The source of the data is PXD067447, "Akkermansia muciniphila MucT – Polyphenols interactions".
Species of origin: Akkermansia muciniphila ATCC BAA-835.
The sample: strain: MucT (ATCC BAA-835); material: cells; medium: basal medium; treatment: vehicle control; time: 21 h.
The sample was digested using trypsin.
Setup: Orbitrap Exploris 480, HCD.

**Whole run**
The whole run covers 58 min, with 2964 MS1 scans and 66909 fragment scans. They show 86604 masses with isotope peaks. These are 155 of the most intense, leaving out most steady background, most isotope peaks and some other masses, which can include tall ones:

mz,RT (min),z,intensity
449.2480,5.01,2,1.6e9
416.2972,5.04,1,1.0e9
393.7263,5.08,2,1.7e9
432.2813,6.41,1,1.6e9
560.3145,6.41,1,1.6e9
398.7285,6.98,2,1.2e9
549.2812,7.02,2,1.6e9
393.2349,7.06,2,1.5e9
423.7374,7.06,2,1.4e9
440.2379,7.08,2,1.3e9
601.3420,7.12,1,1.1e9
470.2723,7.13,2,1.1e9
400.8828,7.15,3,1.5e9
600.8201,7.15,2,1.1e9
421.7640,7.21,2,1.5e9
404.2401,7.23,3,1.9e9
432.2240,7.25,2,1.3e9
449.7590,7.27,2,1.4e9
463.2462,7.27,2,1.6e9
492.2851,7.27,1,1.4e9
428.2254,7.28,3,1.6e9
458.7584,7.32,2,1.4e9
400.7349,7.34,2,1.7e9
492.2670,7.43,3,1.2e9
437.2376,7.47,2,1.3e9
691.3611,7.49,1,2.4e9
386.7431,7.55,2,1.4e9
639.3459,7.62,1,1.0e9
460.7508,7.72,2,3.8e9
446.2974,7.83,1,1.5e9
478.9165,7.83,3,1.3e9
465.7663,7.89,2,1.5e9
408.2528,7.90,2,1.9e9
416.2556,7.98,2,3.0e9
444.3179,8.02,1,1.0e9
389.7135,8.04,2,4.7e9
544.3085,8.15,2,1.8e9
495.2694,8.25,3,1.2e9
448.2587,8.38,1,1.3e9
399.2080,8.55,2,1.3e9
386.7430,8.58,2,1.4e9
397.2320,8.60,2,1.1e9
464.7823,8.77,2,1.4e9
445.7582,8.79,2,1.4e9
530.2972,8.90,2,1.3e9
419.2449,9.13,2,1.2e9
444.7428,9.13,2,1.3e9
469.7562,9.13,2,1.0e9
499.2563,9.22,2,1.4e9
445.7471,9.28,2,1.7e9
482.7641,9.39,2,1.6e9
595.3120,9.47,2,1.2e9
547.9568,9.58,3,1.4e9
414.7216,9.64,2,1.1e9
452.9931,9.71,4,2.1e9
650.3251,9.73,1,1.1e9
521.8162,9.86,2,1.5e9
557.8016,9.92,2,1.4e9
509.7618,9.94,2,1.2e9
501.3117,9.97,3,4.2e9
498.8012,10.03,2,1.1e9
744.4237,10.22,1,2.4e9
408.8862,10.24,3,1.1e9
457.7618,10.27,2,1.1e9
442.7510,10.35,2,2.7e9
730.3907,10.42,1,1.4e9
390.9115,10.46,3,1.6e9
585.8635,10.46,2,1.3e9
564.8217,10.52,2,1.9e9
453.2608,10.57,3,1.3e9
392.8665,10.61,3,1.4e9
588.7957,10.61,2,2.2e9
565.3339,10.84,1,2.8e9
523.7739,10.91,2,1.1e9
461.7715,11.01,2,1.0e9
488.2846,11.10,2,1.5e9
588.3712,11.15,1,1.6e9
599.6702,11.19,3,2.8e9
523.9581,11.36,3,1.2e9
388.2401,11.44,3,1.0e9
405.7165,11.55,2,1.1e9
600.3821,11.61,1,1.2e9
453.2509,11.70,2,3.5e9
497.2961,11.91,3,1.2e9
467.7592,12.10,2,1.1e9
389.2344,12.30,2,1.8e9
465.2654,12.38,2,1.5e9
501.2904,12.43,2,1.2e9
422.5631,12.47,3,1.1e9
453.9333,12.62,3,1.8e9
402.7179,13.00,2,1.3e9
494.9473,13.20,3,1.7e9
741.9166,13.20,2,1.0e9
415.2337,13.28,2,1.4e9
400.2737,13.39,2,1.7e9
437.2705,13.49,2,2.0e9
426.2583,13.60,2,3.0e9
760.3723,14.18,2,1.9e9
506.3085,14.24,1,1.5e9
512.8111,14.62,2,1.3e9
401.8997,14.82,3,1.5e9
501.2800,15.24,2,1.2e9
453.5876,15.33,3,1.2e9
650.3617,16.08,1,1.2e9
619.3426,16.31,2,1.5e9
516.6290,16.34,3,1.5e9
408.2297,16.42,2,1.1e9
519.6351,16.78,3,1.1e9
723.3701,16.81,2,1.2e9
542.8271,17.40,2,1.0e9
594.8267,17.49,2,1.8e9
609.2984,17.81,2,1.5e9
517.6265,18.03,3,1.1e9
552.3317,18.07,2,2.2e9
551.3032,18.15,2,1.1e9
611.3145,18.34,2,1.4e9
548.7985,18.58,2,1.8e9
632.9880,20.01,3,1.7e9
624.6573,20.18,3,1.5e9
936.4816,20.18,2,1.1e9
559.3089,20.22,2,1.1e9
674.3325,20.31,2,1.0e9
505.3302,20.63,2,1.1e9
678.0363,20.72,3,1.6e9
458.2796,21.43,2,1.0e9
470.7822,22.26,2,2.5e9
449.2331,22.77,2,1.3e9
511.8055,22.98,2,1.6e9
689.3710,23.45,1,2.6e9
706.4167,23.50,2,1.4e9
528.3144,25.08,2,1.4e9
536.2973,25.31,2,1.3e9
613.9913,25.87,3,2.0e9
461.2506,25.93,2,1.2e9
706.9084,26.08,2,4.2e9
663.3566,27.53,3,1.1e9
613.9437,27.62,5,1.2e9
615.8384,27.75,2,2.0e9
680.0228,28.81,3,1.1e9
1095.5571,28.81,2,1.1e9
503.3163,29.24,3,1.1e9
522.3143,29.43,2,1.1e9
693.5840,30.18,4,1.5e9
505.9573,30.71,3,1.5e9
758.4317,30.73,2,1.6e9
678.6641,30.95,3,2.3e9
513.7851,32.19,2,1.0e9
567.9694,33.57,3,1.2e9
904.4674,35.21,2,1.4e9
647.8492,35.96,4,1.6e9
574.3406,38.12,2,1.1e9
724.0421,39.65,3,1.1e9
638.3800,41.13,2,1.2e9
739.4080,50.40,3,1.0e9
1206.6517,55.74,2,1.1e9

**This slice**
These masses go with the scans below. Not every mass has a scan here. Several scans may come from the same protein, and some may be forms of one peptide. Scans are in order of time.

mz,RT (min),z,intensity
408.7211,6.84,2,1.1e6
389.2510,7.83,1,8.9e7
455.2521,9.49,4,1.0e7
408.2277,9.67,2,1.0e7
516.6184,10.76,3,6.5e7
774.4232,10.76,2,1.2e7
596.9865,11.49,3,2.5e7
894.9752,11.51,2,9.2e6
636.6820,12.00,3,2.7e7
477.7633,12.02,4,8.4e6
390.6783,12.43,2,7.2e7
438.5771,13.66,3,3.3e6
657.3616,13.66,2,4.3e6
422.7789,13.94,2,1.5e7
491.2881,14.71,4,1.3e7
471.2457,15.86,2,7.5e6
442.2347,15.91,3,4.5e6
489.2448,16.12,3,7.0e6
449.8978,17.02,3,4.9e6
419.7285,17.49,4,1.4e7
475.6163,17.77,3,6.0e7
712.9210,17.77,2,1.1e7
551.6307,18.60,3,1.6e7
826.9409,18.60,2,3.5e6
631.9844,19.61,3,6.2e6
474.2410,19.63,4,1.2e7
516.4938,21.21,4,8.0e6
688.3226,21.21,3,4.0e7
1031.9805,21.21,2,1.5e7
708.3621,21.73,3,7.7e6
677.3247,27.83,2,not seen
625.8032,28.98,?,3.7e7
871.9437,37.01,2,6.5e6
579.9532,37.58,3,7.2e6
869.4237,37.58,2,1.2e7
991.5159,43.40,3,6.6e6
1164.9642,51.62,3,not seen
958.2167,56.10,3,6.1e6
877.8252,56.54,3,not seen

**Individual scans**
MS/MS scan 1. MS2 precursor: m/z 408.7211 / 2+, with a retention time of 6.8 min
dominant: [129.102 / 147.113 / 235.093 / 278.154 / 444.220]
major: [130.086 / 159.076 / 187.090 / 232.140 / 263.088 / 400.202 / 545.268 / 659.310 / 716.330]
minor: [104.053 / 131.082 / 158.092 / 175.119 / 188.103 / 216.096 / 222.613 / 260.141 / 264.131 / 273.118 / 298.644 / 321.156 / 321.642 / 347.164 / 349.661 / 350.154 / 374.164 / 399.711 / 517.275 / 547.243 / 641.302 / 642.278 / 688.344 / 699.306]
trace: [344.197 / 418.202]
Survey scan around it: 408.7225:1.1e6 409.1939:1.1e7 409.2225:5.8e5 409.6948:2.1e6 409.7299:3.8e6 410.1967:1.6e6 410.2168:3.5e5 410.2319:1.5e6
Marked peaks: y1-H2O = 129.10; y1-NH3 = 130.09; y1 = 147.11; y2 = 321.16; p-H2O^2 = 399.71; y4 = 517.28; y6 = 688.34
Top candidate: KGNPVC[Propionamide]K
Estimated confidence: fairly high, 90%
Protein: DNA topoisomerase (ATP-hydrolyzing) (Amuc_0128, B2ULS8)

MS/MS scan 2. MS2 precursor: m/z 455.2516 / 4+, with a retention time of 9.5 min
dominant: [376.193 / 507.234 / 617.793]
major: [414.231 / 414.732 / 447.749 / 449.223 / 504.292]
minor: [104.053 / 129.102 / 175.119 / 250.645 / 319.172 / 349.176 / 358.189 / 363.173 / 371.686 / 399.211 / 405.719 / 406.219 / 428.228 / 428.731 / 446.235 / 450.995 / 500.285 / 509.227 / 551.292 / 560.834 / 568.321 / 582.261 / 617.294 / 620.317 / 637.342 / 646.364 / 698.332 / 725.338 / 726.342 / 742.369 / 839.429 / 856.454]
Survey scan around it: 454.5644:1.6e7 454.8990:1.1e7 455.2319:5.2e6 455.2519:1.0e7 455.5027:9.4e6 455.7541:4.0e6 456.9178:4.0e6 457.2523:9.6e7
Marked peaks: y1 = 175.12; y4^2 = 250.65; y5^2 = 319.17; b4 = 399.21; y7^2 = 447.75; p-NH3^4 = 451.00; y4 = 500.29; y8^2 = 504.29; y9^2 = 560.83; y5-NH3 = 620.32; y5 = 637.34; y11^2 = 646.36; b7 = 698.33
Top candidate: NRGAQGNIITRHPVER
Estimated confidence: high, 99%
Protein: DNA topoisomerase (ATP-hydrolyzing) (Amuc_0128, B2ULS8)

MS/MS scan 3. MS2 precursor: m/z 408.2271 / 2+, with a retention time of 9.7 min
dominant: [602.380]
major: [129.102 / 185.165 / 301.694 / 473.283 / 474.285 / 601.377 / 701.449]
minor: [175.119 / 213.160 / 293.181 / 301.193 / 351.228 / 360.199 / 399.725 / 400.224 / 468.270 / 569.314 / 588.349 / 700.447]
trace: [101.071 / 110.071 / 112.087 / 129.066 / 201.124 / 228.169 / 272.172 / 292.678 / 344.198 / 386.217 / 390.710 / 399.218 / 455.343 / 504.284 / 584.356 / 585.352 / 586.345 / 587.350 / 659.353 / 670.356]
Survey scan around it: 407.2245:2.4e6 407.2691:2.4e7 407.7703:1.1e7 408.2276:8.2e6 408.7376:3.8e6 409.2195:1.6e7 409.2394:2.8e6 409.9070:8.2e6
Marked peaks: a1 = 101.07; immonium R-NH3 = 112.09; y1 = 175.12; y2 = 272.17; y6^2 = 344.20; p-H2O^2 = 399.22; y5-NH3 = 569.31; y5 = 586.35; y6-NH3 = 670.36
Top candidate: QTGRTPR
Estimated confidence: fairly high, 90%
Protein: Pyridoxal phosphate-dependent aminotransferase (CXU22_08810, A0A2N8HDF8)
Probable co-eluting peptide: IVKLGQR, 2+, precursor 407.27. Ions: b2 = 213.16; y3 = 360.20; y4 = 473.28; y5 = 601.38; y6 = 700.45

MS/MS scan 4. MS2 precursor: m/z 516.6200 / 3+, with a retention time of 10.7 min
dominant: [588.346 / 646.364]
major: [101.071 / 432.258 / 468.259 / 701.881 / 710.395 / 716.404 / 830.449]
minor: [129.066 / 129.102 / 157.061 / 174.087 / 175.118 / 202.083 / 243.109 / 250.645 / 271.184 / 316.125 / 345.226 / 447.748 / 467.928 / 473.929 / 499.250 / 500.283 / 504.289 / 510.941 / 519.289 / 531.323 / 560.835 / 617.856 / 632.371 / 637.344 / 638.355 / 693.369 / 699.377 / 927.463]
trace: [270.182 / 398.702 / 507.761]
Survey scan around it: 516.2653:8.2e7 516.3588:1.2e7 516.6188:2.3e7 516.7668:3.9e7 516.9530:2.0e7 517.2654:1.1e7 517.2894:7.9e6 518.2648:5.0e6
Relative to scan 2, this peptide measures about 270.14 Da lighter. Recurring here: scan 2's y1, y4, y4^2, y5, y7^2, y8^2, y9^2 and y11^2.
Marked peaks: a2 = 101.07; b2 = 129.07; y1 = 175.12; y4^2 = 250.65; y7^2 = 447.75; y12^3 = 473.93; y4 = 500.28; y8^2 = 504.29; p-NH3^3 = 510.94; y9^2 = 560.84; y10^2 = 617.86; y5 = 637.34; y11^2 = 646.36; y12-NH3^2 = 701.88; y12^2 = 710.40
Top candidate: GAQGNIITRHPVER
Estimated confidence: high, 99%
Protein: DNA topoisomerase (ATP-hydrolyzing) (Amuc_0128, B2ULS8)

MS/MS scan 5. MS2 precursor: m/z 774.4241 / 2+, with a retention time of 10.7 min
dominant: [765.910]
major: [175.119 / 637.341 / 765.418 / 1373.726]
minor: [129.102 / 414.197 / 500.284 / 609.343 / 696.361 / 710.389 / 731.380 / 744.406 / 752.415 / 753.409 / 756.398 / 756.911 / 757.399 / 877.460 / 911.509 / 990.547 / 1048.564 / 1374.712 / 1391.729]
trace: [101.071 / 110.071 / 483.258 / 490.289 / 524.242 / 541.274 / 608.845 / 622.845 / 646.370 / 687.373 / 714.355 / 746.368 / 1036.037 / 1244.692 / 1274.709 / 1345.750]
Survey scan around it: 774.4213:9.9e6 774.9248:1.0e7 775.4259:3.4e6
The same neutral mass as scan 4, at another charge and at about the same time. Recurring here: scan 4's y1, y4, y5, y11^2 and y12^2.
Marked peaks: a2 = 101.07; immonium H = 110.07; y1 = 175.12; y4-NH3 = 483.26; internal-RHPV = 490.29; y4 = 500.28; b6-NH3 = 524.24; b6 = 541.27; y10-H2O^2 = 608.85; y10-NH3^2 = 609.34; b12^2 = 622.85; y5 = 637.34; y11^2 = 646.37; b13^2 = 687.37; y12^2 = 710.39; p-H2O^2 = 765.42; p-NH3^2 = 765.91; y7-NH3 = 877.46; b9 = 911.51; y8-NH3 = 990.55; b10 = 1048.56; b12 = 1244.69; y11-NH3 = 1274.71; b13 = 1373.73
Top candidate: GAQGNIITRHPVER
Estimated confidence: high, 99%
Protein: DNA topoisomerase (ATP-hydrolyzing) (Amuc_0128, B2ULS8)

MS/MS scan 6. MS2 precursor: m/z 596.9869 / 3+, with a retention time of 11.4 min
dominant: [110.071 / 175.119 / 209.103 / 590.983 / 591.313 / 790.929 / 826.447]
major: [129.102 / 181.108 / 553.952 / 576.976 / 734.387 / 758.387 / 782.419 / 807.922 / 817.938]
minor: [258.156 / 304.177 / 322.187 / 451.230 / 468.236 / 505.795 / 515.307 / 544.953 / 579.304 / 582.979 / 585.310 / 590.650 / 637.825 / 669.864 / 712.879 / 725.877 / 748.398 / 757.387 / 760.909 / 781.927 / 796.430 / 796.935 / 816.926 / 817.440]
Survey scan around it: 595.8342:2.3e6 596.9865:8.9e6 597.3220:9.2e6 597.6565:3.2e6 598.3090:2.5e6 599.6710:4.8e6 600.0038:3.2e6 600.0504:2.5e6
Marked peaks: immonium H = 110.07; y1 = 175.12; a2 = 181.11; b2 = 209.10; y4^2 = 258.16; b3-H2O = 304.18; b3 = 322.19; b4 = 451.23; b8^2 = 468.24; y8^2 = 505.80; y4 = 515.31; p-H2O^3 = 590.98; p-NH3^3 = 591.31; b11^2 = 637.83; y11^2 = 669.86; y12-NH3^2 = 725.88; y12^2 = 734.39; y13-H2O^2 = 781.93; y13-NH3^2 = 782.42; y13^2 = 790.93; b14^2 = 807.92; y14-H2O^2 = 817.44; y14-NH3^2 = 817.94; y14^2 = 826.45
Top candidate: HALEQAERLPEPSRR
Estimated confidence: high, 99%
Protein: SufBD protein (Amuc_0489, B2UNV7)

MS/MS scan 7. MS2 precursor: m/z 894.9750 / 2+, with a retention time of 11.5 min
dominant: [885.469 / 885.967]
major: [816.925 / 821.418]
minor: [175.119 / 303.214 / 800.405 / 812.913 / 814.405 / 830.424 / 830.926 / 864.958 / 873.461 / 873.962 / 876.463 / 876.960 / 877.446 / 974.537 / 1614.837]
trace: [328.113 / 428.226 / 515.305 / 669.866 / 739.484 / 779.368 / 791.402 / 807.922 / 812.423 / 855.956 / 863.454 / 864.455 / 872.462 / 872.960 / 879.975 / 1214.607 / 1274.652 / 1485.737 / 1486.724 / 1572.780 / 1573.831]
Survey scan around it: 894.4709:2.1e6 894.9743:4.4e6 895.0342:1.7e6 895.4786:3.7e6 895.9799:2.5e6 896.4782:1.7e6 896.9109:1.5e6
Same neutral mass as scan 6, at another charge and at about the same time. The peaks in common include that scan's b14^2, y1, y4 and y11^2.
Marked peaks: y1 = 175.12; y4 = 515.31; y11^2 = 669.87; b7 = 779.37; b14^2 = 807.92; p-H2O^2 = 885.97; b11 = 1274.65; b14 = 1614.84
Top candidate: HALEQAERLPEPSRR
Estimated confidence: fairly high, 90%
Protein: SufBD protein (Amuc_0489, B2UNV7)

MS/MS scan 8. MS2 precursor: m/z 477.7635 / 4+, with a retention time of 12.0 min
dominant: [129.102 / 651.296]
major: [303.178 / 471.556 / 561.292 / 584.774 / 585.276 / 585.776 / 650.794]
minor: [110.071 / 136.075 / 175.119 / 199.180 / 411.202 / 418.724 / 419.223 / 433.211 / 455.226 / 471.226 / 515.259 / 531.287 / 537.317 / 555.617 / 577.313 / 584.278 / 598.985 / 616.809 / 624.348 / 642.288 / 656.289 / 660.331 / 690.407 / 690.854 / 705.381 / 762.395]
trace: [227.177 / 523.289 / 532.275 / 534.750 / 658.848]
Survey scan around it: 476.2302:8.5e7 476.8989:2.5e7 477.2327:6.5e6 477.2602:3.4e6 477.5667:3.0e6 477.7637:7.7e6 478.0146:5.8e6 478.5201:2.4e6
Marked peaks: immonium H = 110.07; y1 = 175.12; a2 = 199.18; b2 = 227.18; y2 = 303.18; y4 = 531.29; y13^3 = 532.28; y14^3 = 561.29; y15^3 = 598.99; y5 = 660.33; y11^2 = 705.38; y12^2 = 762.40
Top candidate: LLSANHLKENKELDQR
Estimated confidence: high, 99%
Protein: SufBD protein (Amuc_0489, B2UNV7)

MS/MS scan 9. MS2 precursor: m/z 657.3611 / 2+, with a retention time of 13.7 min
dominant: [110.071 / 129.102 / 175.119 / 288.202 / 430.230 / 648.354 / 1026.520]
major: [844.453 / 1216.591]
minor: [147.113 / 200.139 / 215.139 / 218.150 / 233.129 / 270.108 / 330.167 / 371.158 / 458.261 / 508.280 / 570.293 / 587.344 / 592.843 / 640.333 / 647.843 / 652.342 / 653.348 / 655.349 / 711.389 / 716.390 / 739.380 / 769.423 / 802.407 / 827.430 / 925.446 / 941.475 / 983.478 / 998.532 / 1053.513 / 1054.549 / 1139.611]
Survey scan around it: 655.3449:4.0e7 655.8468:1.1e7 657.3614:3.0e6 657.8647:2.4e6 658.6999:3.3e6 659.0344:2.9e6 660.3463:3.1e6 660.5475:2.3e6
Marked peaks: y1 = 175.12; a2 = 215.14; y2 = 288.20; y9^2 = 592.84; p-H2O^2 = 648.35; b6 = 769.42; y6 = 802.41; y7-NH3 = 941.48; a8 = 998.53; b8 = 1026.52; b9 = 1139.61
Top candidate: EILRQEQEIR
Estimated confidence: high, 99%
Protein: DNA topoisomerase (ATP-hydrolyzing) (Amuc_0128, B2ULS8)

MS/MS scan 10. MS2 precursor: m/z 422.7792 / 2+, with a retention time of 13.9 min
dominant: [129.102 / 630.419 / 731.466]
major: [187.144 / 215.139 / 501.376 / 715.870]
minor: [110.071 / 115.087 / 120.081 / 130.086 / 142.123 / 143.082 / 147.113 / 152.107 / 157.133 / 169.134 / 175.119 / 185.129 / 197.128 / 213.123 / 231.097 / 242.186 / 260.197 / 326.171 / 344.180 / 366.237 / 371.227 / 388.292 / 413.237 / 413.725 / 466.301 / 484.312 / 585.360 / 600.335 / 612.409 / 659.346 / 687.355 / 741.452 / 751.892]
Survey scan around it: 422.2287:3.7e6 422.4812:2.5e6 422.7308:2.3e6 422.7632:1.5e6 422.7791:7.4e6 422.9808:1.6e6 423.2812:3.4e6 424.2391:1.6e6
Marked peaks: y1-H2O = 129.10; y1-NH3 = 130.09; y1 = 147.11; a2 = 187.14; b2-H2O = 197.13; b2 = 215.14; internal-TE = 231.10; y2-H2O = 242.19; y2 = 260.20; b3-H2O = 326.17; b3 = 344.18; y6^2 = 366.24; internal-EIK = 371.23; y3 = 388.29; internal-EIKI = 484.31; y4 = 501.38; b5 = 585.36; y5-H2O = 612.41; y5 = 630.42; y6 = 731.47
Top candidate: LTEIKIK
Estimated confidence: high, 98%
Protein: DNA topoisomerase (ATP-hydrolyzing) (Amuc_0128, B2ULS8)

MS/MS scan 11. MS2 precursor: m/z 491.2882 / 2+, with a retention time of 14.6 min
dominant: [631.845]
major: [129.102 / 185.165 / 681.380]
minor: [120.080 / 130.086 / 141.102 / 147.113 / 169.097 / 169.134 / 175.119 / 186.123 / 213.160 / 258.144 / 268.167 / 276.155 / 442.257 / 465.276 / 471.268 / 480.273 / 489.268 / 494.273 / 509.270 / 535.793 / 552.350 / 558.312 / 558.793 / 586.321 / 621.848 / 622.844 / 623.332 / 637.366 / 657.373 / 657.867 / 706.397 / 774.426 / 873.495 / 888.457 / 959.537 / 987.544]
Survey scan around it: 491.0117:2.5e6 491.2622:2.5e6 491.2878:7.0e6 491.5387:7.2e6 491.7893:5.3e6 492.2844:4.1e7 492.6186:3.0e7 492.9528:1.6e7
Marked peaks: y1-H2O = 129.10; y1-NH3 = 130.09; y1 = 147.11; y2-H2O = 258.14; y2 = 276.16
Top candidate: KKPSPAPEK
Estimated confidence: low, 50%
Protein: Pyridoxal phosphate-dependent aminotransferase (CXU22_08810, A0A2N8HDF8), if the peptide is right
Probable co-eluting peptide: VGKPVAPAAGQLVHKGSFAK, 4+, precursor 491.29. Ions: y5 = 509.27; b6 = 552.35; y6 = 637.37; y7 = 774.43; y8 = 873.50

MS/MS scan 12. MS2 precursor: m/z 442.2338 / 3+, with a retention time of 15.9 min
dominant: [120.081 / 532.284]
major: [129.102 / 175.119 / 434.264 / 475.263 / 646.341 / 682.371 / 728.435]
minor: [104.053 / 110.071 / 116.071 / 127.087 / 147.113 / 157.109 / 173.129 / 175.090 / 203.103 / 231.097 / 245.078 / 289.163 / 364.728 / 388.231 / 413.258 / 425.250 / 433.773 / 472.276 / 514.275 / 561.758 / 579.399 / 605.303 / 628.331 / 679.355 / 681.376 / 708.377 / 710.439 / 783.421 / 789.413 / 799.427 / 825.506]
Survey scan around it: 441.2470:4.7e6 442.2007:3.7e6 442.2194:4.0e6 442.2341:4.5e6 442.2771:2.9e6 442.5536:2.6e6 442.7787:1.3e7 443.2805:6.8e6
Marked peaks: immonium F = 120.08; y1-H2O = 157.11; y1 = 175.12; internal-TE-CO = 203.10; internal-TE = 231.10; y2 = 289.16; y3 = 388.23; b4 = 472.28; y4 = 475.26; y5-H2O = 514.28; y5 = 532.28; b6-H2O = 628.33; b6 = 646.34; y6 = 679.36
Top candidate: KTEISSFGSVNR
Estimated confidence: high, 99%
Protein: DNA topoisomerase (ATP-hydrolyzing) (Amuc_0128, B2ULS8)

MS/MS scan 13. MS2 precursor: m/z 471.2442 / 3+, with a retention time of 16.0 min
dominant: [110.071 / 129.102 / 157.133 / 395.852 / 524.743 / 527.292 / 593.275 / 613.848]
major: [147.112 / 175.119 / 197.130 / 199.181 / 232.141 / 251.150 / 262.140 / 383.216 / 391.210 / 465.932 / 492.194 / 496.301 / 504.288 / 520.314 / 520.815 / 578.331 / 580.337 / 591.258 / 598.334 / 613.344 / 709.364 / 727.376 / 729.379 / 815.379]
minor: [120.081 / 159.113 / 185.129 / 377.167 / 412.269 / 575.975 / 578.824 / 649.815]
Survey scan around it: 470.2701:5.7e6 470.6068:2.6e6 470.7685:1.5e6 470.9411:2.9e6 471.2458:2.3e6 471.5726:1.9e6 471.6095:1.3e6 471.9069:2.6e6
Marked peaks: immonium H = 110.07; y1 = 175.12; a2 = 199.18; y2 = 232.14; y10^3 = 395.85; y9^2 = 524.74; y10^2 = 593.28; y11^2 = 649.82
Top candidate: ILHAMDRLDDGR
Estimated confidence: fairly high, 90%
Protein: DNA topoisomerase (ATP-hydrolyzing) (Amuc_0128, B2ULS8)

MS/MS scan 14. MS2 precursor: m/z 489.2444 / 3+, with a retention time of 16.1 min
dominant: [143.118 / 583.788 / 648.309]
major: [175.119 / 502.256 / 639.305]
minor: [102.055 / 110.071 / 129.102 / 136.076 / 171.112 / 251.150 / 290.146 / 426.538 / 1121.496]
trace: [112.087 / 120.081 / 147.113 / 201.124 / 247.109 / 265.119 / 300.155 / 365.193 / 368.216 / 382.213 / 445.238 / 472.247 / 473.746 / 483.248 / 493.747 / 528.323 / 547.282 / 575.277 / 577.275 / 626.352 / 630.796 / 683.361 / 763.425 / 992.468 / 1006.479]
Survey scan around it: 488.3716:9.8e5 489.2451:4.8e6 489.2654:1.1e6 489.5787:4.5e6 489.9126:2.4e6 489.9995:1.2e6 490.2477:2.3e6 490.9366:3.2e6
Marked peaks: immonium E = 102.06; immonium R-NH3 = 112.09; immonium Y = 136.08; a2 = 143.12; b2 = 171.11; y1 = 175.12; y2 = 290.15; b3 = 300.16; y6^2 = 445.24; y7^2 = 473.75; y8-NH3^2 = 493.75; y8^2 = 502.26; y4 = 547.28; y9-NH3^2 = 575.28; y9^2 = 583.79; y10-H2O^2 = 639.31; y10^2 = 648.31
Top candidate: GLEYGGWRKEDR
Estimated confidence: high, 99%
Protein: Tetratricopeptide repeat protein (Amuc_1744, B2UMK6)

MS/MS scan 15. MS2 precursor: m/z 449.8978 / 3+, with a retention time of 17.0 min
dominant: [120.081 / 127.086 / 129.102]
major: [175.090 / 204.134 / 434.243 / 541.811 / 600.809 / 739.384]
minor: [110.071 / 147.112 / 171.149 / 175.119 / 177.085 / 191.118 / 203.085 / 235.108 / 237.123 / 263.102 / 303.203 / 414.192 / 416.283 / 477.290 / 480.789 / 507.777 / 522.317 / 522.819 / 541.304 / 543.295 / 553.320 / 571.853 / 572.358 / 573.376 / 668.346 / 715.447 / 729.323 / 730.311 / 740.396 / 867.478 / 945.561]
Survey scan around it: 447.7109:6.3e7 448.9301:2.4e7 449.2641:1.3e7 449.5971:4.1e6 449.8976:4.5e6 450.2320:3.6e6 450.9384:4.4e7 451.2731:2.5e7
Marked peaks: immonium H = 110.07; immonium F = 120.08; y1 = 175.12; a2 = 235.11; b2 = 263.10; y7^2 = 434.24; y8^2 = 507.78; y9^2 = 543.30; y4 = 553.32; y10^2 = 600.81; y5 = 668.35; y6 = 739.38; y7 = 867.48
Top candidate: FDAFKADQHIR
Estimated confidence: high, 99%
Protein: DNA topoisomerase (ATP-hydrolyzing) (Amuc_0128, B2ULS8)

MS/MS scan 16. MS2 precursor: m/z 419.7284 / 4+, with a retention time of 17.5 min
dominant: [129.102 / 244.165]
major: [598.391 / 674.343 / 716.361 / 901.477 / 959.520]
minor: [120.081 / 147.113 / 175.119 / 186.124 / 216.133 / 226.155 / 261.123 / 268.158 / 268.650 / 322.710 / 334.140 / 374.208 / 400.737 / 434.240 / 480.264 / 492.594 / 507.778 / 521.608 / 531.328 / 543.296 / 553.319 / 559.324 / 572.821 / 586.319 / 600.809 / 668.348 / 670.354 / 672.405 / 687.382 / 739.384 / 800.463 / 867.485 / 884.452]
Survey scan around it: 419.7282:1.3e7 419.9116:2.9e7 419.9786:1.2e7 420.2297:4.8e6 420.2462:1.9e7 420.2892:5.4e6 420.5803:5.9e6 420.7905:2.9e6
Compared with scan 15, the neutral mass is about 328.21 Da heavier. Shared peaks include that scan's y4, y5, y6, y7, y7^2, y8^2, y9^2 and y10^2.
Marked peaks: immonium F = 120.08; y1 = 175.12; y4-NH3^2 = 268.65; internal-FDA = 334.14; y7^2 = 434.24; y12^3 = 492.59; y8^2 = 507.78; y13^3 = 521.61; y9^2 = 543.30; y4 = 553.32; y10^2 = 600.81; y5 = 668.35; y11^2 = 674.34; y6 = 739.38; y7 = 867.49
Top candidate: ISKFDAFKADQHIR
Estimated confidence: high, 99%
Protein: DNA topoisomerase (ATP-hydrolyzing) (Amuc_0128, B2ULS8)
Probable co-eluting peptide: IGKPYIQVDPK, 3+, precursor 419.91. Ions: y1 = 147.11; y2 = 244.17; b5 = 559.32; y5 = 586.32; b6 = 672.41; b7 = 800.46; y8 = 959.52

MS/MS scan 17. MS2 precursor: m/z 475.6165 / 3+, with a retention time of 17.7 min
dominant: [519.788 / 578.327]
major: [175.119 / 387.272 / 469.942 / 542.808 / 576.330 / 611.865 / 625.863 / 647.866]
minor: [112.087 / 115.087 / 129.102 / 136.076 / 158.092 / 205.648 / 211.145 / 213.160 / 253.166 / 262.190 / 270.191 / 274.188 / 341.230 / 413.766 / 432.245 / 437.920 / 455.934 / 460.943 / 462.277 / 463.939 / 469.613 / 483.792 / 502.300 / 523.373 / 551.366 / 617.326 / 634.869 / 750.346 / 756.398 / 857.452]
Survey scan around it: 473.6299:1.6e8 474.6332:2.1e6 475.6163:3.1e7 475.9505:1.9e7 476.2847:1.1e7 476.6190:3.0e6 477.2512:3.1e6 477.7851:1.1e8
Marked peaks: immonium R-NH3 = 112.09; y1-NH3 = 158.09; y1 = 175.12; internal-PI = 211.15; internal-LV = 213.16; b2-NH3 = 253.17; b2 = 270.19; y2 = 274.19; b3 = 341.23; y3 = 387.27; y11^3 = 437.92; b8^2 = 462.28; p-H2O^3 = 469.61; p-NH3^3 = 469.94; y4 = 502.30; b9^2 = 519.79; a5 = 523.37; y9^2 = 542.81; b5 = 551.37; b10^2 = 576.33; y10^2 = 578.33; y5 = 617.33; b11^2 = 625.86; y11-NH3^2 = 647.87; y6-NH3 = 756.40; y7-NH3 = 857.45
Top candidate: LRAPITRDDLVR
Estimated confidence: high, 99%
Protein: DNA topoisomerase (ATP-hydrolyzing) (Amuc_0128, B2ULS8)

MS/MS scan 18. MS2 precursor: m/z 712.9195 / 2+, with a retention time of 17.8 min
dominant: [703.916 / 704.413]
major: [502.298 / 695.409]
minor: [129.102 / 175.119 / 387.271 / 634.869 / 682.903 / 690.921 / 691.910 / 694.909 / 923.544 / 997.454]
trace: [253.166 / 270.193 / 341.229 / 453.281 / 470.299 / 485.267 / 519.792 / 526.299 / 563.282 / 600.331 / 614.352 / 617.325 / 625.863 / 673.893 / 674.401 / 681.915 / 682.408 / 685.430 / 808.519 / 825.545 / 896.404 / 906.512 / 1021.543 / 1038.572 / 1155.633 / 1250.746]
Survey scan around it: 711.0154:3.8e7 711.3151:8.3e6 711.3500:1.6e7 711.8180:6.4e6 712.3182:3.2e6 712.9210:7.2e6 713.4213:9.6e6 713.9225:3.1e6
Same neutral mass as scan 17, in a different charge state and at about the same time. The peaks in common include scan 17's b2, b3, b9^2, b11^2, y1, y3, y4 and y5.
Marked peaks: y1 = 175.12; b2-NH3 = 253.17; b2 = 270.19; b3 = 341.23; y3 = 387.27; y4-NH3 = 485.27; y4 = 502.30; b9^2 = 519.79; y5 = 617.33; b11^2 = 625.86; p-H2O^2 = 703.92; p-NH3^2 = 704.41; b7 = 808.52; b8-NH3 = 906.51; b8 = 923.54; b9-NH3 = 1021.54; b9 = 1038.57
Top candidate: LRAPITRDDLVR
Estimated confidence: high, 99%
Protein: DNA topoisomerase (ATP-hydrolyzing) (Amuc_0128, B2ULS8)

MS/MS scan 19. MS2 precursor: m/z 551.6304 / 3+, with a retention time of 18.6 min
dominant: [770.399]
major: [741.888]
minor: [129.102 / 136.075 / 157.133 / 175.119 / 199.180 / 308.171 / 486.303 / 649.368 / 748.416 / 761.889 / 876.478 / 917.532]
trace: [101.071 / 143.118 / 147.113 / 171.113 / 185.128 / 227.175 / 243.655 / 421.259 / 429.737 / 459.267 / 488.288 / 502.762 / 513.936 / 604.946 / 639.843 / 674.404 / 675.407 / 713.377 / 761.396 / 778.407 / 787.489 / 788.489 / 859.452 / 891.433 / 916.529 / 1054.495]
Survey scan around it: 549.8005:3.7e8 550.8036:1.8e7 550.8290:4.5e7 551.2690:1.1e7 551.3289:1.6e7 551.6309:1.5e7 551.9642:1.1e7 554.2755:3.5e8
Marked peaks: immonium Y = 136.08; a2 = 143.12; b2 = 171.11; y1 = 175.12; y4^2 = 243.66; y4 = 486.30; b9^2 = 502.76; y13^3 = 513.94; y10^2 = 639.84; y5 = 649.37; y11^2 = 713.38; y12^2 = 741.89; y13-NH3^2 = 761.89; y13^2 = 770.40; y6 = 778.41
Top candidate: IGGFTRDKEYPLTR
Estimated confidence: high, 99%
Protein: DNA topoisomerase (ATP-hydrolyzing) (Amuc_0128, B2ULS8)

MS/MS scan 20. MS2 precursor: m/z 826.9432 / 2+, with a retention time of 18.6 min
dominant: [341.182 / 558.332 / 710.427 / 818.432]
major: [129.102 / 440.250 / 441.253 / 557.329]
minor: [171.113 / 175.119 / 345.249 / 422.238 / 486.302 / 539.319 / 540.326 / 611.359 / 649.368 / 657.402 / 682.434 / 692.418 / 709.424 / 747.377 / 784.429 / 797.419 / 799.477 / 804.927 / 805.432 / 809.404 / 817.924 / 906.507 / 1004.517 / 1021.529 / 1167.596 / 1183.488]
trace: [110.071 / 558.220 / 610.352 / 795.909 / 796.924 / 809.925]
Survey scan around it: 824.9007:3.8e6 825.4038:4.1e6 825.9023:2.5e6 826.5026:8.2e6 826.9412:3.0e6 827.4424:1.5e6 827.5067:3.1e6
Same neutral mass as scan 19, at another charge and at about the same time. Recurring here: that scan's b2, y1, y4 and y5.
Marked peaks: b2 = 171.11; y1 = 175.12; y4 = 486.30; y5 = 649.37; b7 = 747.38; p-NH3^2 = 818.43; y7 = 906.51; b9 = 1004.52; y8 = 1021.53
Top candidate: IGGFTRDKEYPLTR
Estimated confidence: fairly high, 90%
Protein: DNA topoisomerase (ATP-hydrolyzing) (Amuc_0128, B2ULS8)

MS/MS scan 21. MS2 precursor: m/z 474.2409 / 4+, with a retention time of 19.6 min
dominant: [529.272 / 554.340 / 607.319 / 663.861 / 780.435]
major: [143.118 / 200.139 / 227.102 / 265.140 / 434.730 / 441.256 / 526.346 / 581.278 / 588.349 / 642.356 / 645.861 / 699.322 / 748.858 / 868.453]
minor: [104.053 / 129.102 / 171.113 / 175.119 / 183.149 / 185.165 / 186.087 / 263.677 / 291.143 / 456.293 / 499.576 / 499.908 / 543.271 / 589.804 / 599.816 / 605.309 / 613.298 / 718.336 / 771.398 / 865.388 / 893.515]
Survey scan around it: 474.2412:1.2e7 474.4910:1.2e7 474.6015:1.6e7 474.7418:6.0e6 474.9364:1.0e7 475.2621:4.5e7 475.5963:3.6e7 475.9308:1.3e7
Marked peaks: immonium M = 104.05; a2 = 143.12; b2 = 171.11; y1 = 175.12; y5^2 = 291.14; y13^3 = 499.58; y13^3 M+1 = 499.91; y5 = 581.28; y10^2 = 613.30; y12^2 = 699.32; y6 = 718.34; y13^2 = 748.86
Top candidate: VANIVGDTMKFHPHGDR
Estimated confidence: high, 99%
Protein: DNA topoisomerase (ATP-hydrolyzing) (Amuc_0128, B2ULS8)
Probable co-eluting peptide: VRGQIPELPQER, 3+, precursor 474.60. Ions: b4 = 441.26; y4 = 529.27; b5 = 554.34; y5 = 642.36; y6 = 771.40; b7 = 780.44; y7 = 868.45; b8 = 893.52

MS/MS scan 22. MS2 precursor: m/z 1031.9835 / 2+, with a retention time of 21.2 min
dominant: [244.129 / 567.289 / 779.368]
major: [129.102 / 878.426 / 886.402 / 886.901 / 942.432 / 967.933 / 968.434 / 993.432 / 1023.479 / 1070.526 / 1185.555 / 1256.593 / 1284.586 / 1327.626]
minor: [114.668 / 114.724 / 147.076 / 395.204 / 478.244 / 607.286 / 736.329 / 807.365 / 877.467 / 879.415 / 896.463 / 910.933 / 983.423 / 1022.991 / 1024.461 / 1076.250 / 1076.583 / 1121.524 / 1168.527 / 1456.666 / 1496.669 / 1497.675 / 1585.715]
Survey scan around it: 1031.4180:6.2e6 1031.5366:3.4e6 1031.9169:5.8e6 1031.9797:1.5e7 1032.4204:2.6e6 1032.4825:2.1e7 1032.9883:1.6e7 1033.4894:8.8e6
Marked peaks: internal-DK = 244.13; y3 = 395.20; b3 = 478.24; y5 = 567.29; b4 = 607.29; b5 = 736.33; y7 = 779.37; b6 = 807.37; y15^2 = 886.40; y15^2 M+1 = 886.90; y8 = 942.43; y16^2 = 967.93; y16^2 M+1 = 968.43; b8 = 993.43; y9 = 1070.53; b9 = 1121.52; y10-NH3 = 1168.53; y10 = 1185.56; y11 = 1256.59; b10 = 1284.59; y12 = 1327.63; y13 = 1456.67; b12 = 1496.67; b12 M+1 = 1497.68; y14 = 1585.72
Top candidate: KYWEEAADKYPDTAYGR
Estimated confidence: high, 99%
Protein: Tetratricopeptide repeat protein (Amuc_1744, B2UMK6)

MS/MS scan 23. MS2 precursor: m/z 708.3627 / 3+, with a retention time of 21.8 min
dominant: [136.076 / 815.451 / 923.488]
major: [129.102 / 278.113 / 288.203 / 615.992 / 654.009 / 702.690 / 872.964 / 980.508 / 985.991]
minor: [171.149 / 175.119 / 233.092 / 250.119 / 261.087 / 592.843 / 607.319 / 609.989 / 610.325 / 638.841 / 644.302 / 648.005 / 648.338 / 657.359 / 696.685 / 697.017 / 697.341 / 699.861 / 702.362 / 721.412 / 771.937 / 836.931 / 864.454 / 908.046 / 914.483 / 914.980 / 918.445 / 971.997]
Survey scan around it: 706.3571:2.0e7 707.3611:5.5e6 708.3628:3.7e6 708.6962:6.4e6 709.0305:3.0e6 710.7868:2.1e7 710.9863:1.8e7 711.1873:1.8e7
Compared with scan 9, the neutral mass is about 809.36 Da heavier. Shared peaks include that scan's y1, y2 and y9^2.
Marked peaks: immonium Y = 136.08; y1 = 175.12; a2 = 250.12; b2-NH3 = 261.09; b2 = 278.11; y2 = 288.20; y9^2 = 592.84; y15^3 = 615.99; y16^3 = 654.01; y10^2 = 657.36; p-H2O^3 = 702.36; p-NH3^3 = 702.69; y11^2 = 721.41; y12^2 = 771.94; y13^2 = 815.45; y14-NH3^2 = 864.45; y14^2 = 872.96; y15-H2O^2 = 914.48; y15-NH3^2 = 914.98; b15^2 = 918.45; y15^2 = 923.49; y16-NH3^2 = 972.00; y16^2 = 980.51
Top candidate: YNTDSTKEILRQEQEIR
Estimated confidence: high, 99%
Protein: DNA topoisomerase (ATP-hydrolyzing) (Amuc_0128, B2ULS8)

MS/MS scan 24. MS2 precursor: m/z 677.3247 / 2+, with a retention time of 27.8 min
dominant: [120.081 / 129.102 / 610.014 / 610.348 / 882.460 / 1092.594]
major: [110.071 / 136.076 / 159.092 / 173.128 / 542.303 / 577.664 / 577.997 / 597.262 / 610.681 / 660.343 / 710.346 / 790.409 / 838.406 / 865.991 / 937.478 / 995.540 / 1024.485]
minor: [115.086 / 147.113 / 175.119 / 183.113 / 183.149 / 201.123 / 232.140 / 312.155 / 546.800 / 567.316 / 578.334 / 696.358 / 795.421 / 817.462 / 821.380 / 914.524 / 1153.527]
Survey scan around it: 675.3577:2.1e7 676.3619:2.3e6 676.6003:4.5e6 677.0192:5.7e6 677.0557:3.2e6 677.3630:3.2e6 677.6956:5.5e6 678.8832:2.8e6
Marked peaks: immonium Y = 136.08; immonium W = 159.09; a2 = 173.13; y1 = 175.12; b2-H2O = 183.11; b2 = 201.12; y2 = 232.14; b3-H2O = 312.16; y5 = 597.26; y6 = 710.35; y7-NH3 = 821.38; y7 = 838.41; y8 = 1024.49; y9 = 1153.53
Top candidate: VTEWQLSYDGR
Estimated confidence: high, 99%
Protein: DNA topoisomerase (ATP-hydrolyzing) (Amuc_0128, B2ULS8)
Probable co-eluting peptide: VKEGQTFFPLSVEYKEK, 3+, precursor 677.03. Ions: y1 = 147.11; y4 = 567.32; y5 = 696.36; b7 = 790.41; y6 = 795.42; y7 = 882.46; b8 = 937.48; y8 = 995.54; y9 = 1092.59

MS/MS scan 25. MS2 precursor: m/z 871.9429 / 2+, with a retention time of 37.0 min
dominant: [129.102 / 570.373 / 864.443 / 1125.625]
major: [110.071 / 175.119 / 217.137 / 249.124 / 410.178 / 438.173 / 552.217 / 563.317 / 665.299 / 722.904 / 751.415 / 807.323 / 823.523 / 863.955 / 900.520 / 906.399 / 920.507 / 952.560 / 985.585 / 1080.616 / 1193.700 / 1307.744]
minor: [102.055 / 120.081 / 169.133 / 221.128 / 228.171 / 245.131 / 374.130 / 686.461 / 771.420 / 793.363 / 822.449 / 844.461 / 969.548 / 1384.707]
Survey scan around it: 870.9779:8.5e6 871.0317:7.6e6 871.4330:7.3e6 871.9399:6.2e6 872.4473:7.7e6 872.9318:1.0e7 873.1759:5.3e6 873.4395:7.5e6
Marked peaks: immonium E = 102.06; y1 = 175.12; a2 = 217.14; b2 = 245.13; internal-NSGD = 374.13; y10^2 = 563.32; y8 = 900.52; y10 = 1125.63; y13 = 1384.71
Top candidate: MLNSGDPQGALELLER
Estimated confidence: fairly high, 90%
Protein: Tetratricopeptide repeat protein (Amuc_1744, B2UMK6)

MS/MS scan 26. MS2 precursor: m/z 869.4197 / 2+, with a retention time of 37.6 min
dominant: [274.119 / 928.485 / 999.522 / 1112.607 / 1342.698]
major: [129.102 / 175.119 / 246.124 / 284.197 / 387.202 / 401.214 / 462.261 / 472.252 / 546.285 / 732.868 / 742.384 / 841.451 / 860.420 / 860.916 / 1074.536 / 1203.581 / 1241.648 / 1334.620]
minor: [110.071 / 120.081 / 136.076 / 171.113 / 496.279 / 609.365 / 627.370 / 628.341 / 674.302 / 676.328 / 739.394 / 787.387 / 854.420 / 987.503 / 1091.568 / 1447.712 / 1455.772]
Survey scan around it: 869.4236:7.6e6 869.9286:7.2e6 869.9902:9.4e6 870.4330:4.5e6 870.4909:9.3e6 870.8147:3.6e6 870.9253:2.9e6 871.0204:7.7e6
Marked peaks: y1 = 175.12; a2 = 246.12; b2 = 274.12; b3 = 387.20; y3 = 462.26; y9^2 = 546.29; y5-NH3 = 674.30; y11^2 = 676.33; y12^2 = 732.87; y6-NH3 = 787.39; p-H2O^2 = 860.42; p-NH3^2 = 860.92; y8-NH3 = 987.50; y9-NH3 = 1074.54; y9 = 1091.57; y10-NH3 = 1203.58; y11-NH3 = 1334.62; y12-NH3 = 1447.71
Top candidate: SWLMESSLLNDMRR
Estimated confidence: fairly high, 90%
Protein: Tetratricopeptide repeat protein (Amuc_1744, B2UMK6)
Probable co-eluting peptide: GILLTEIASVNGVAPER, 2+, precursor 869.99. Ions: b2 = 171.11; b3 = 284.20; y3 = 401.21; y4 = 472.25; b6 = 627.37; y6 = 628.34; y7 = 742.38; y8 = 841.45; y9 = 928.49; y10 = 999.52; y11 = 1112.61; y12 = 1241.65; y13 = 1342.70; y14 = 1455.77

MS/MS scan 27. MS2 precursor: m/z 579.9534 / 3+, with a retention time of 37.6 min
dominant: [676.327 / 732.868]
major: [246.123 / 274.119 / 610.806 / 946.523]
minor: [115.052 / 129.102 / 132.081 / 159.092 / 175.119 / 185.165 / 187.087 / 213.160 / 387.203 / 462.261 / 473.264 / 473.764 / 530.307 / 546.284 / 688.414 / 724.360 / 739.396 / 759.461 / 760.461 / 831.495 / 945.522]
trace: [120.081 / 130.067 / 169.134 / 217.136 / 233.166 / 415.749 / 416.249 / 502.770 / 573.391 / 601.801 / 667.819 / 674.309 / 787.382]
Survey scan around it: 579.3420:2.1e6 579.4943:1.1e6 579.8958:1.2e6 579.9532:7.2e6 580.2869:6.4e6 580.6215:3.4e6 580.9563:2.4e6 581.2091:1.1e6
Same neutral mass as scan 26, at another charge and at about the same time. The peaks in common include that scan's b2, b3, y1, y3, y9^2, y11^2 and y12^2.
Marked peaks: immonium W = 159.09; y1 = 175.12; a2 = 246.12; b2 = 274.12; b3 = 387.20; y3 = 462.26; y8^2 = 502.77; y9^2 = 546.28; y10-H2O^2 = 601.80; y10^2 = 610.81; y11-NH3^2 = 667.82; y5-NH3 = 674.31; y11^2 = 676.33; y12-NH3^2 = 724.36; y12^2 = 732.87; y6-NH3 = 787.38
Top candidate: SWLMESSLLNDMRR
Estimated confidence: high, 99%
Protein: Tetratricopeptide repeat protein (Amuc_1744, B2UMK6)

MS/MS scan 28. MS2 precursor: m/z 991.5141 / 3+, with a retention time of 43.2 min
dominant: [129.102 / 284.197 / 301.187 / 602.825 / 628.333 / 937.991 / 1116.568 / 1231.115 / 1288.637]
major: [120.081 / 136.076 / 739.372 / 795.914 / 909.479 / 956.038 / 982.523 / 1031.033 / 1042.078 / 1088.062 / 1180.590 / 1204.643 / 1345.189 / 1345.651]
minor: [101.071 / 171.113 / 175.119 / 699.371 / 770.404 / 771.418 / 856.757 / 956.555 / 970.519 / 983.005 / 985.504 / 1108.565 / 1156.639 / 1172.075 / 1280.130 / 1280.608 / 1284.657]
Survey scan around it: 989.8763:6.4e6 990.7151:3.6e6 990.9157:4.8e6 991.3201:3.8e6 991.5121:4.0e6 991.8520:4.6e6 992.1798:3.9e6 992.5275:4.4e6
Marked peaks: immonium Q = 101.07; immonium Y = 136.08; b2 = 171.11; y1 = 175.12; b3 = 284.20; y11^2 = 602.83; y14^2 = 739.37; y15^2 = 795.91; y17^2 = 909.48; y18^2 = 937.99; p-H2O^3 = 985.50; y19^2 = 1031.03; y21^2 = 1116.57; y22-NH3^2 = 1172.08; y22^2 = 1180.59; y11 = 1204.64; y23^2 = 1231.12; y24^2 = 1288.64
Top candidate: GLLIDTQGNWGNILTGDPAAASRYIEAR
Estimated confidence: high, 99%
Protein: DNA topoisomerase (ATP-hydrolyzing) (Amuc_0128, B2ULS8)

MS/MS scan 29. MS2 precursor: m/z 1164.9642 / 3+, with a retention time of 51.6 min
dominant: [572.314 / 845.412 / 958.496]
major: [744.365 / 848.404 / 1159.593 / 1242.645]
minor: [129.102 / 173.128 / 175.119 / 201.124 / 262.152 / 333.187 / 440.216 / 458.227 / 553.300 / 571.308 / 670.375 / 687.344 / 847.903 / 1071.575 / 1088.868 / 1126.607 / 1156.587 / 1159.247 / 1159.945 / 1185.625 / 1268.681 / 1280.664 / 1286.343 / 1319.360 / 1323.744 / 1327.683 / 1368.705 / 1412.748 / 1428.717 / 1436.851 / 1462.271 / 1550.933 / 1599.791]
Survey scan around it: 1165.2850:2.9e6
Marked peaks: a2 = 173.13; y1 = 175.12; b2 = 201.12; y2 = 262.15; y3 = 333.19; b5-H2O = 440.22; b5 = 458.23; b6-H2O = 553.30; b6 = 571.31; y6 = 572.31; b7 = 670.38; y7 = 687.34; y8 = 744.37; y9 = 845.41; y10 = 958.50; y11 = 1071.58; y12 = 1185.63; y13 = 1242.65; y14 = 1428.72; b15 = 1436.85; y16 = 1599.79
Top candidate: SIADALVGLGQKGLLIDTQGNWGNILTGDPAAASR
Estimated confidence: fairly high, 90%
Protein: DNA topoisomerase (ATP-hydrolyzing) (Amuc_0128, B2ULS8)

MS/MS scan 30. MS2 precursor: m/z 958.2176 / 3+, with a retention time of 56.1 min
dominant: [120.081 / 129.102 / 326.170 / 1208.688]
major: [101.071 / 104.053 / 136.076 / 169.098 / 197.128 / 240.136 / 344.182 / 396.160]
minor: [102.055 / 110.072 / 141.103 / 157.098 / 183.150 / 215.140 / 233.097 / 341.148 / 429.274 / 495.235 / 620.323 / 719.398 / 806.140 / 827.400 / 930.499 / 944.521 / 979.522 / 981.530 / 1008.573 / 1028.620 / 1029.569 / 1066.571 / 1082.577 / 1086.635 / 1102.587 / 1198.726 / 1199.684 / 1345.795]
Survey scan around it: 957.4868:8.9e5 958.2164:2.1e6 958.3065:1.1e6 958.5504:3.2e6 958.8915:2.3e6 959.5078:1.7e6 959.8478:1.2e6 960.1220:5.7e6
Marked peaks: immonium E = 102.06; immonium F = 120.08; y1-H2O = 129.10; internal-GV = 157.10; b2-H2O = 197.13; b2 = 215.14; b3-H2O = 326.17; b3 = 344.18; y19^2 = 1008.57; y21^2 = 1086.64; y23-H2O^2 = 1199.68; y23^2 = 1208.69; y13 = 1345.80
Top candidate: ITEIPFGVTTEILIDSIVSAAEKGKIK
Estimated confidence: very low, 30%
Other contenders: ITEIPFGVTTELLIDSIVSAAEKGKIK (very low, 30%)
Protein: DNA topoisomerase (ATP-hydrolyzing) (Amuc_0128, B2ULS8), if the peptide is right

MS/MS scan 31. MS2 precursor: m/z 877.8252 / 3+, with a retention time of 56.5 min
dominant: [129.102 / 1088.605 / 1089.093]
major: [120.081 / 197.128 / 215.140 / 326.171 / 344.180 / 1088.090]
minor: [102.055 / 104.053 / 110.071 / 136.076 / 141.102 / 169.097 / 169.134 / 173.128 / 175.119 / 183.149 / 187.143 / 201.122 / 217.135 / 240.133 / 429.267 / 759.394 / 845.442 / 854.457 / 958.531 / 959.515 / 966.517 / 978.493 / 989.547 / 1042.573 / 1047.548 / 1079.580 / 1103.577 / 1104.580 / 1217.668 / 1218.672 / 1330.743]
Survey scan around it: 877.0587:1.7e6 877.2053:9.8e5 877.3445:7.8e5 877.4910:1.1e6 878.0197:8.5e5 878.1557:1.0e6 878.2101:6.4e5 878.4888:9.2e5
Marked peaks: immonium E = 102.06; immonium F = 120.08; y1-H2O = 129.10; a2 = 187.14; b2-H2O = 197.13; b2 = 215.14; b3-H2O = 326.17; b3 = 344.18; b9 = 958.53; y10 = 989.55; y21-NH3^2 = 1079.58; y21^2 = 1088.09; y11 = 1104.58; y12 = 1217.67; y12 M+1 = 1218.67; y13 = 1330.74
Top candidate: ITEIPFGVTTEILIDSIVSAAEKGK
Estimated confidence: low, 45%
Other contenders: ITEIPFGVTTELLIDSIVSAAEKGK (low, 45%)
Protein: DNA topoisomerase (ATP-hydrolyzing) (Amuc_0128, B2ULS8)

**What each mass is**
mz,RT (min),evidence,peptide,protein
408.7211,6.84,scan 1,KGNPVC[Propionamide]K,DNA topoisomerase (ATP-hydrolyzing) (B2ULS8)
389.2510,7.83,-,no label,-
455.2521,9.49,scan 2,NRGAQGNIITRHPVER,DNA topoisomerase (ATP-hydrolyzing) (B2ULS8)
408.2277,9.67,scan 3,QTGRTPR,Pyridoxal phosphate-dependent aminotransferase (A0A2N8HDF8)
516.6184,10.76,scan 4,GAQGNIITRHPVER,DNA topoisomerase (ATP-hydrolyzing) (B2ULS8)
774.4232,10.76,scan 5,GAQGNIITRHPVER,DNA topoisomerase (ATP-hydrolyzing) (B2ULS8)
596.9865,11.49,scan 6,HALEQAERLPEPSRR,SufBD protein (B2UNV7)
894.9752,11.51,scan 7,HALEQAERLPEPSRR,SufBD protein (B2UNV7)
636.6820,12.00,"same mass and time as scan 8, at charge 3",LLSANHLKENKELDQR,SufBD protein (B2UNV7)
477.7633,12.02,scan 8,LLSANHLKENKELDQR,SufBD protein (B2UNV7)
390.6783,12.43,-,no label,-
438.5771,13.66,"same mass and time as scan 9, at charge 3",EILRQEQEIR,DNA topoisomerase (ATP-hydrolyzing) (B2ULS8)
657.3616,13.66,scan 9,EILRQEQEIR,DNA topoisomerase (ATP-hydrolyzing) (B2ULS8)
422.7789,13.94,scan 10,LTEIKIK,DNA topoisomerase (ATP-hydrolyzing) (B2ULS8)
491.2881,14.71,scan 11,KKPSPAPEK (only a guess),"Pyridoxal phosphate-dependent aminotransferase (A0A2N8HDF8), if the peptide is right"
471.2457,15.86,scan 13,ILHAMDRLDDGR,DNA topoisomerase (ATP-hydrolyzing) (B2ULS8)
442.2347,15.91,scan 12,KTEISSFGSVNR,DNA topoisomerase (ATP-hydrolyzing) (B2ULS8)
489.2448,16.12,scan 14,GLEYGGWRKEDR,Tetratricopeptide repeat protein (B2UMK6)
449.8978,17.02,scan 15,FDAFKADQHIR,DNA topoisomerase (ATP-hydrolyzing) (B2ULS8)
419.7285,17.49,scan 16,ISKFDAFKADQHIR,DNA topoisomerase (ATP-hydrolyzing) (B2ULS8)
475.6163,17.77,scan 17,LRAPITRDDLVR,DNA topoisomerase (ATP-hydrolyzing) (B2ULS8)
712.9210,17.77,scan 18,LRAPITRDDLVR,DNA topoisomerase (ATP-hydrolyzing) (B2ULS8)
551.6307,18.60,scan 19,IGGFTRDKEYPLTR,DNA topoisomerase (ATP-hydrolyzing) (B2ULS8)
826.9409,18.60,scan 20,IGGFTRDKEYPLTR,DNA topoisomerase (ATP-hydrolyzing) (B2ULS8)
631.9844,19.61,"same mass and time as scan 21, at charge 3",VANIVGDTMKFHPHGDR,DNA topoisomerase (ATP-hydrolyzing) (B2ULS8)
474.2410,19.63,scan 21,VANIVGDTMKFHPHGDR,DNA topoisomerase (ATP-hydrolyzing) (B2ULS8)
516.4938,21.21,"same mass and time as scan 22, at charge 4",KYWEEAADKYPDTAYGR,Tetratricopeptide repeat protein (B2UMK6)
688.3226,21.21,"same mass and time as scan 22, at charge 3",KYWEEAADKYPDTAYGR,Tetratricopeptide repeat protein (B2UMK6)
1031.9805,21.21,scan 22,KYWEEAADKYPDTAYGR,Tetratricopeptide repeat protein (B2UMK6)
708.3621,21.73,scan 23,YNTDSTKEILRQEQEIR,DNA topoisomerase (ATP-hydrolyzing) (B2ULS8)
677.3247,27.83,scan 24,VTEWQLSYDGR,DNA topoisomerase (ATP-hydrolyzing) (B2ULS8)
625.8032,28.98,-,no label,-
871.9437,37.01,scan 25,MLNSGDPQGALELLER,Tetratricopeptide repeat protein (B2UMK6)
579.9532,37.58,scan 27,SWLMESSLLNDMRR,Tetratricopeptide repeat protein (B2UMK6)
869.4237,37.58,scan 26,SWLMESSLLNDMRR,Tetratricopeptide repeat protein (B2UMK6)
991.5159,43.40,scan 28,GLLIDTQGNWGNILTGDPAAASRYIEAR,DNA topoisomerase (ATP-hydrolyzing) (B2ULS8)
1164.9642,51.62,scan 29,SIADALVGLGQKGLLIDTQGNWGNILTGDPAAASR,DNA topoisomerase (ATP-hydrolyzing) (B2ULS8)
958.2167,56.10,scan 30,ITEIPFGVTTEILIDSIVSAAEKGKIK (only a guess),"DNA topoisomerase (ATP-hydrolyzing) (B2ULS8), if the peptide is right"
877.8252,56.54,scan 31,ITEIPFGVTTEILIDSIVSAAEKGK (I or L uncertain),DNA topoisomerase (ATP-hydrolyzing) (B2ULS8)

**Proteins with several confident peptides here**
- Scans 1, 2, 4, 5, 9, 10, 12, 13, 15, 16, 17, 18, 19, 20, 21, 23, 24, 28, 29 and 31: 17 peptides of DNA topoisomerase (ATP-hydrolyzing) (Amuc_0128, B2ULS8). These scans cover residues 33-44, 48-104, 118-128, 222-246, 312-328, 378-396, 398-411, 449-460, 484-490, 554-567 and 617-632 of its 697 residues. Scan 30 may belong here too.
- Scans 6, 7 and 8: 2 peptides of SufBD protein (Amuc_0489, B2UNV7). These scans cover residues 25-39 and 271-286 of its 417 residues.
- Scans 14, 22, 25, 26 and 27: 4 peptides of Tetratricopeptide repeat protein (Amuc_1744, B2UMK6). These scans cover residues 90-105, 116-129, 140-151 and 174-190 of its 198 residues.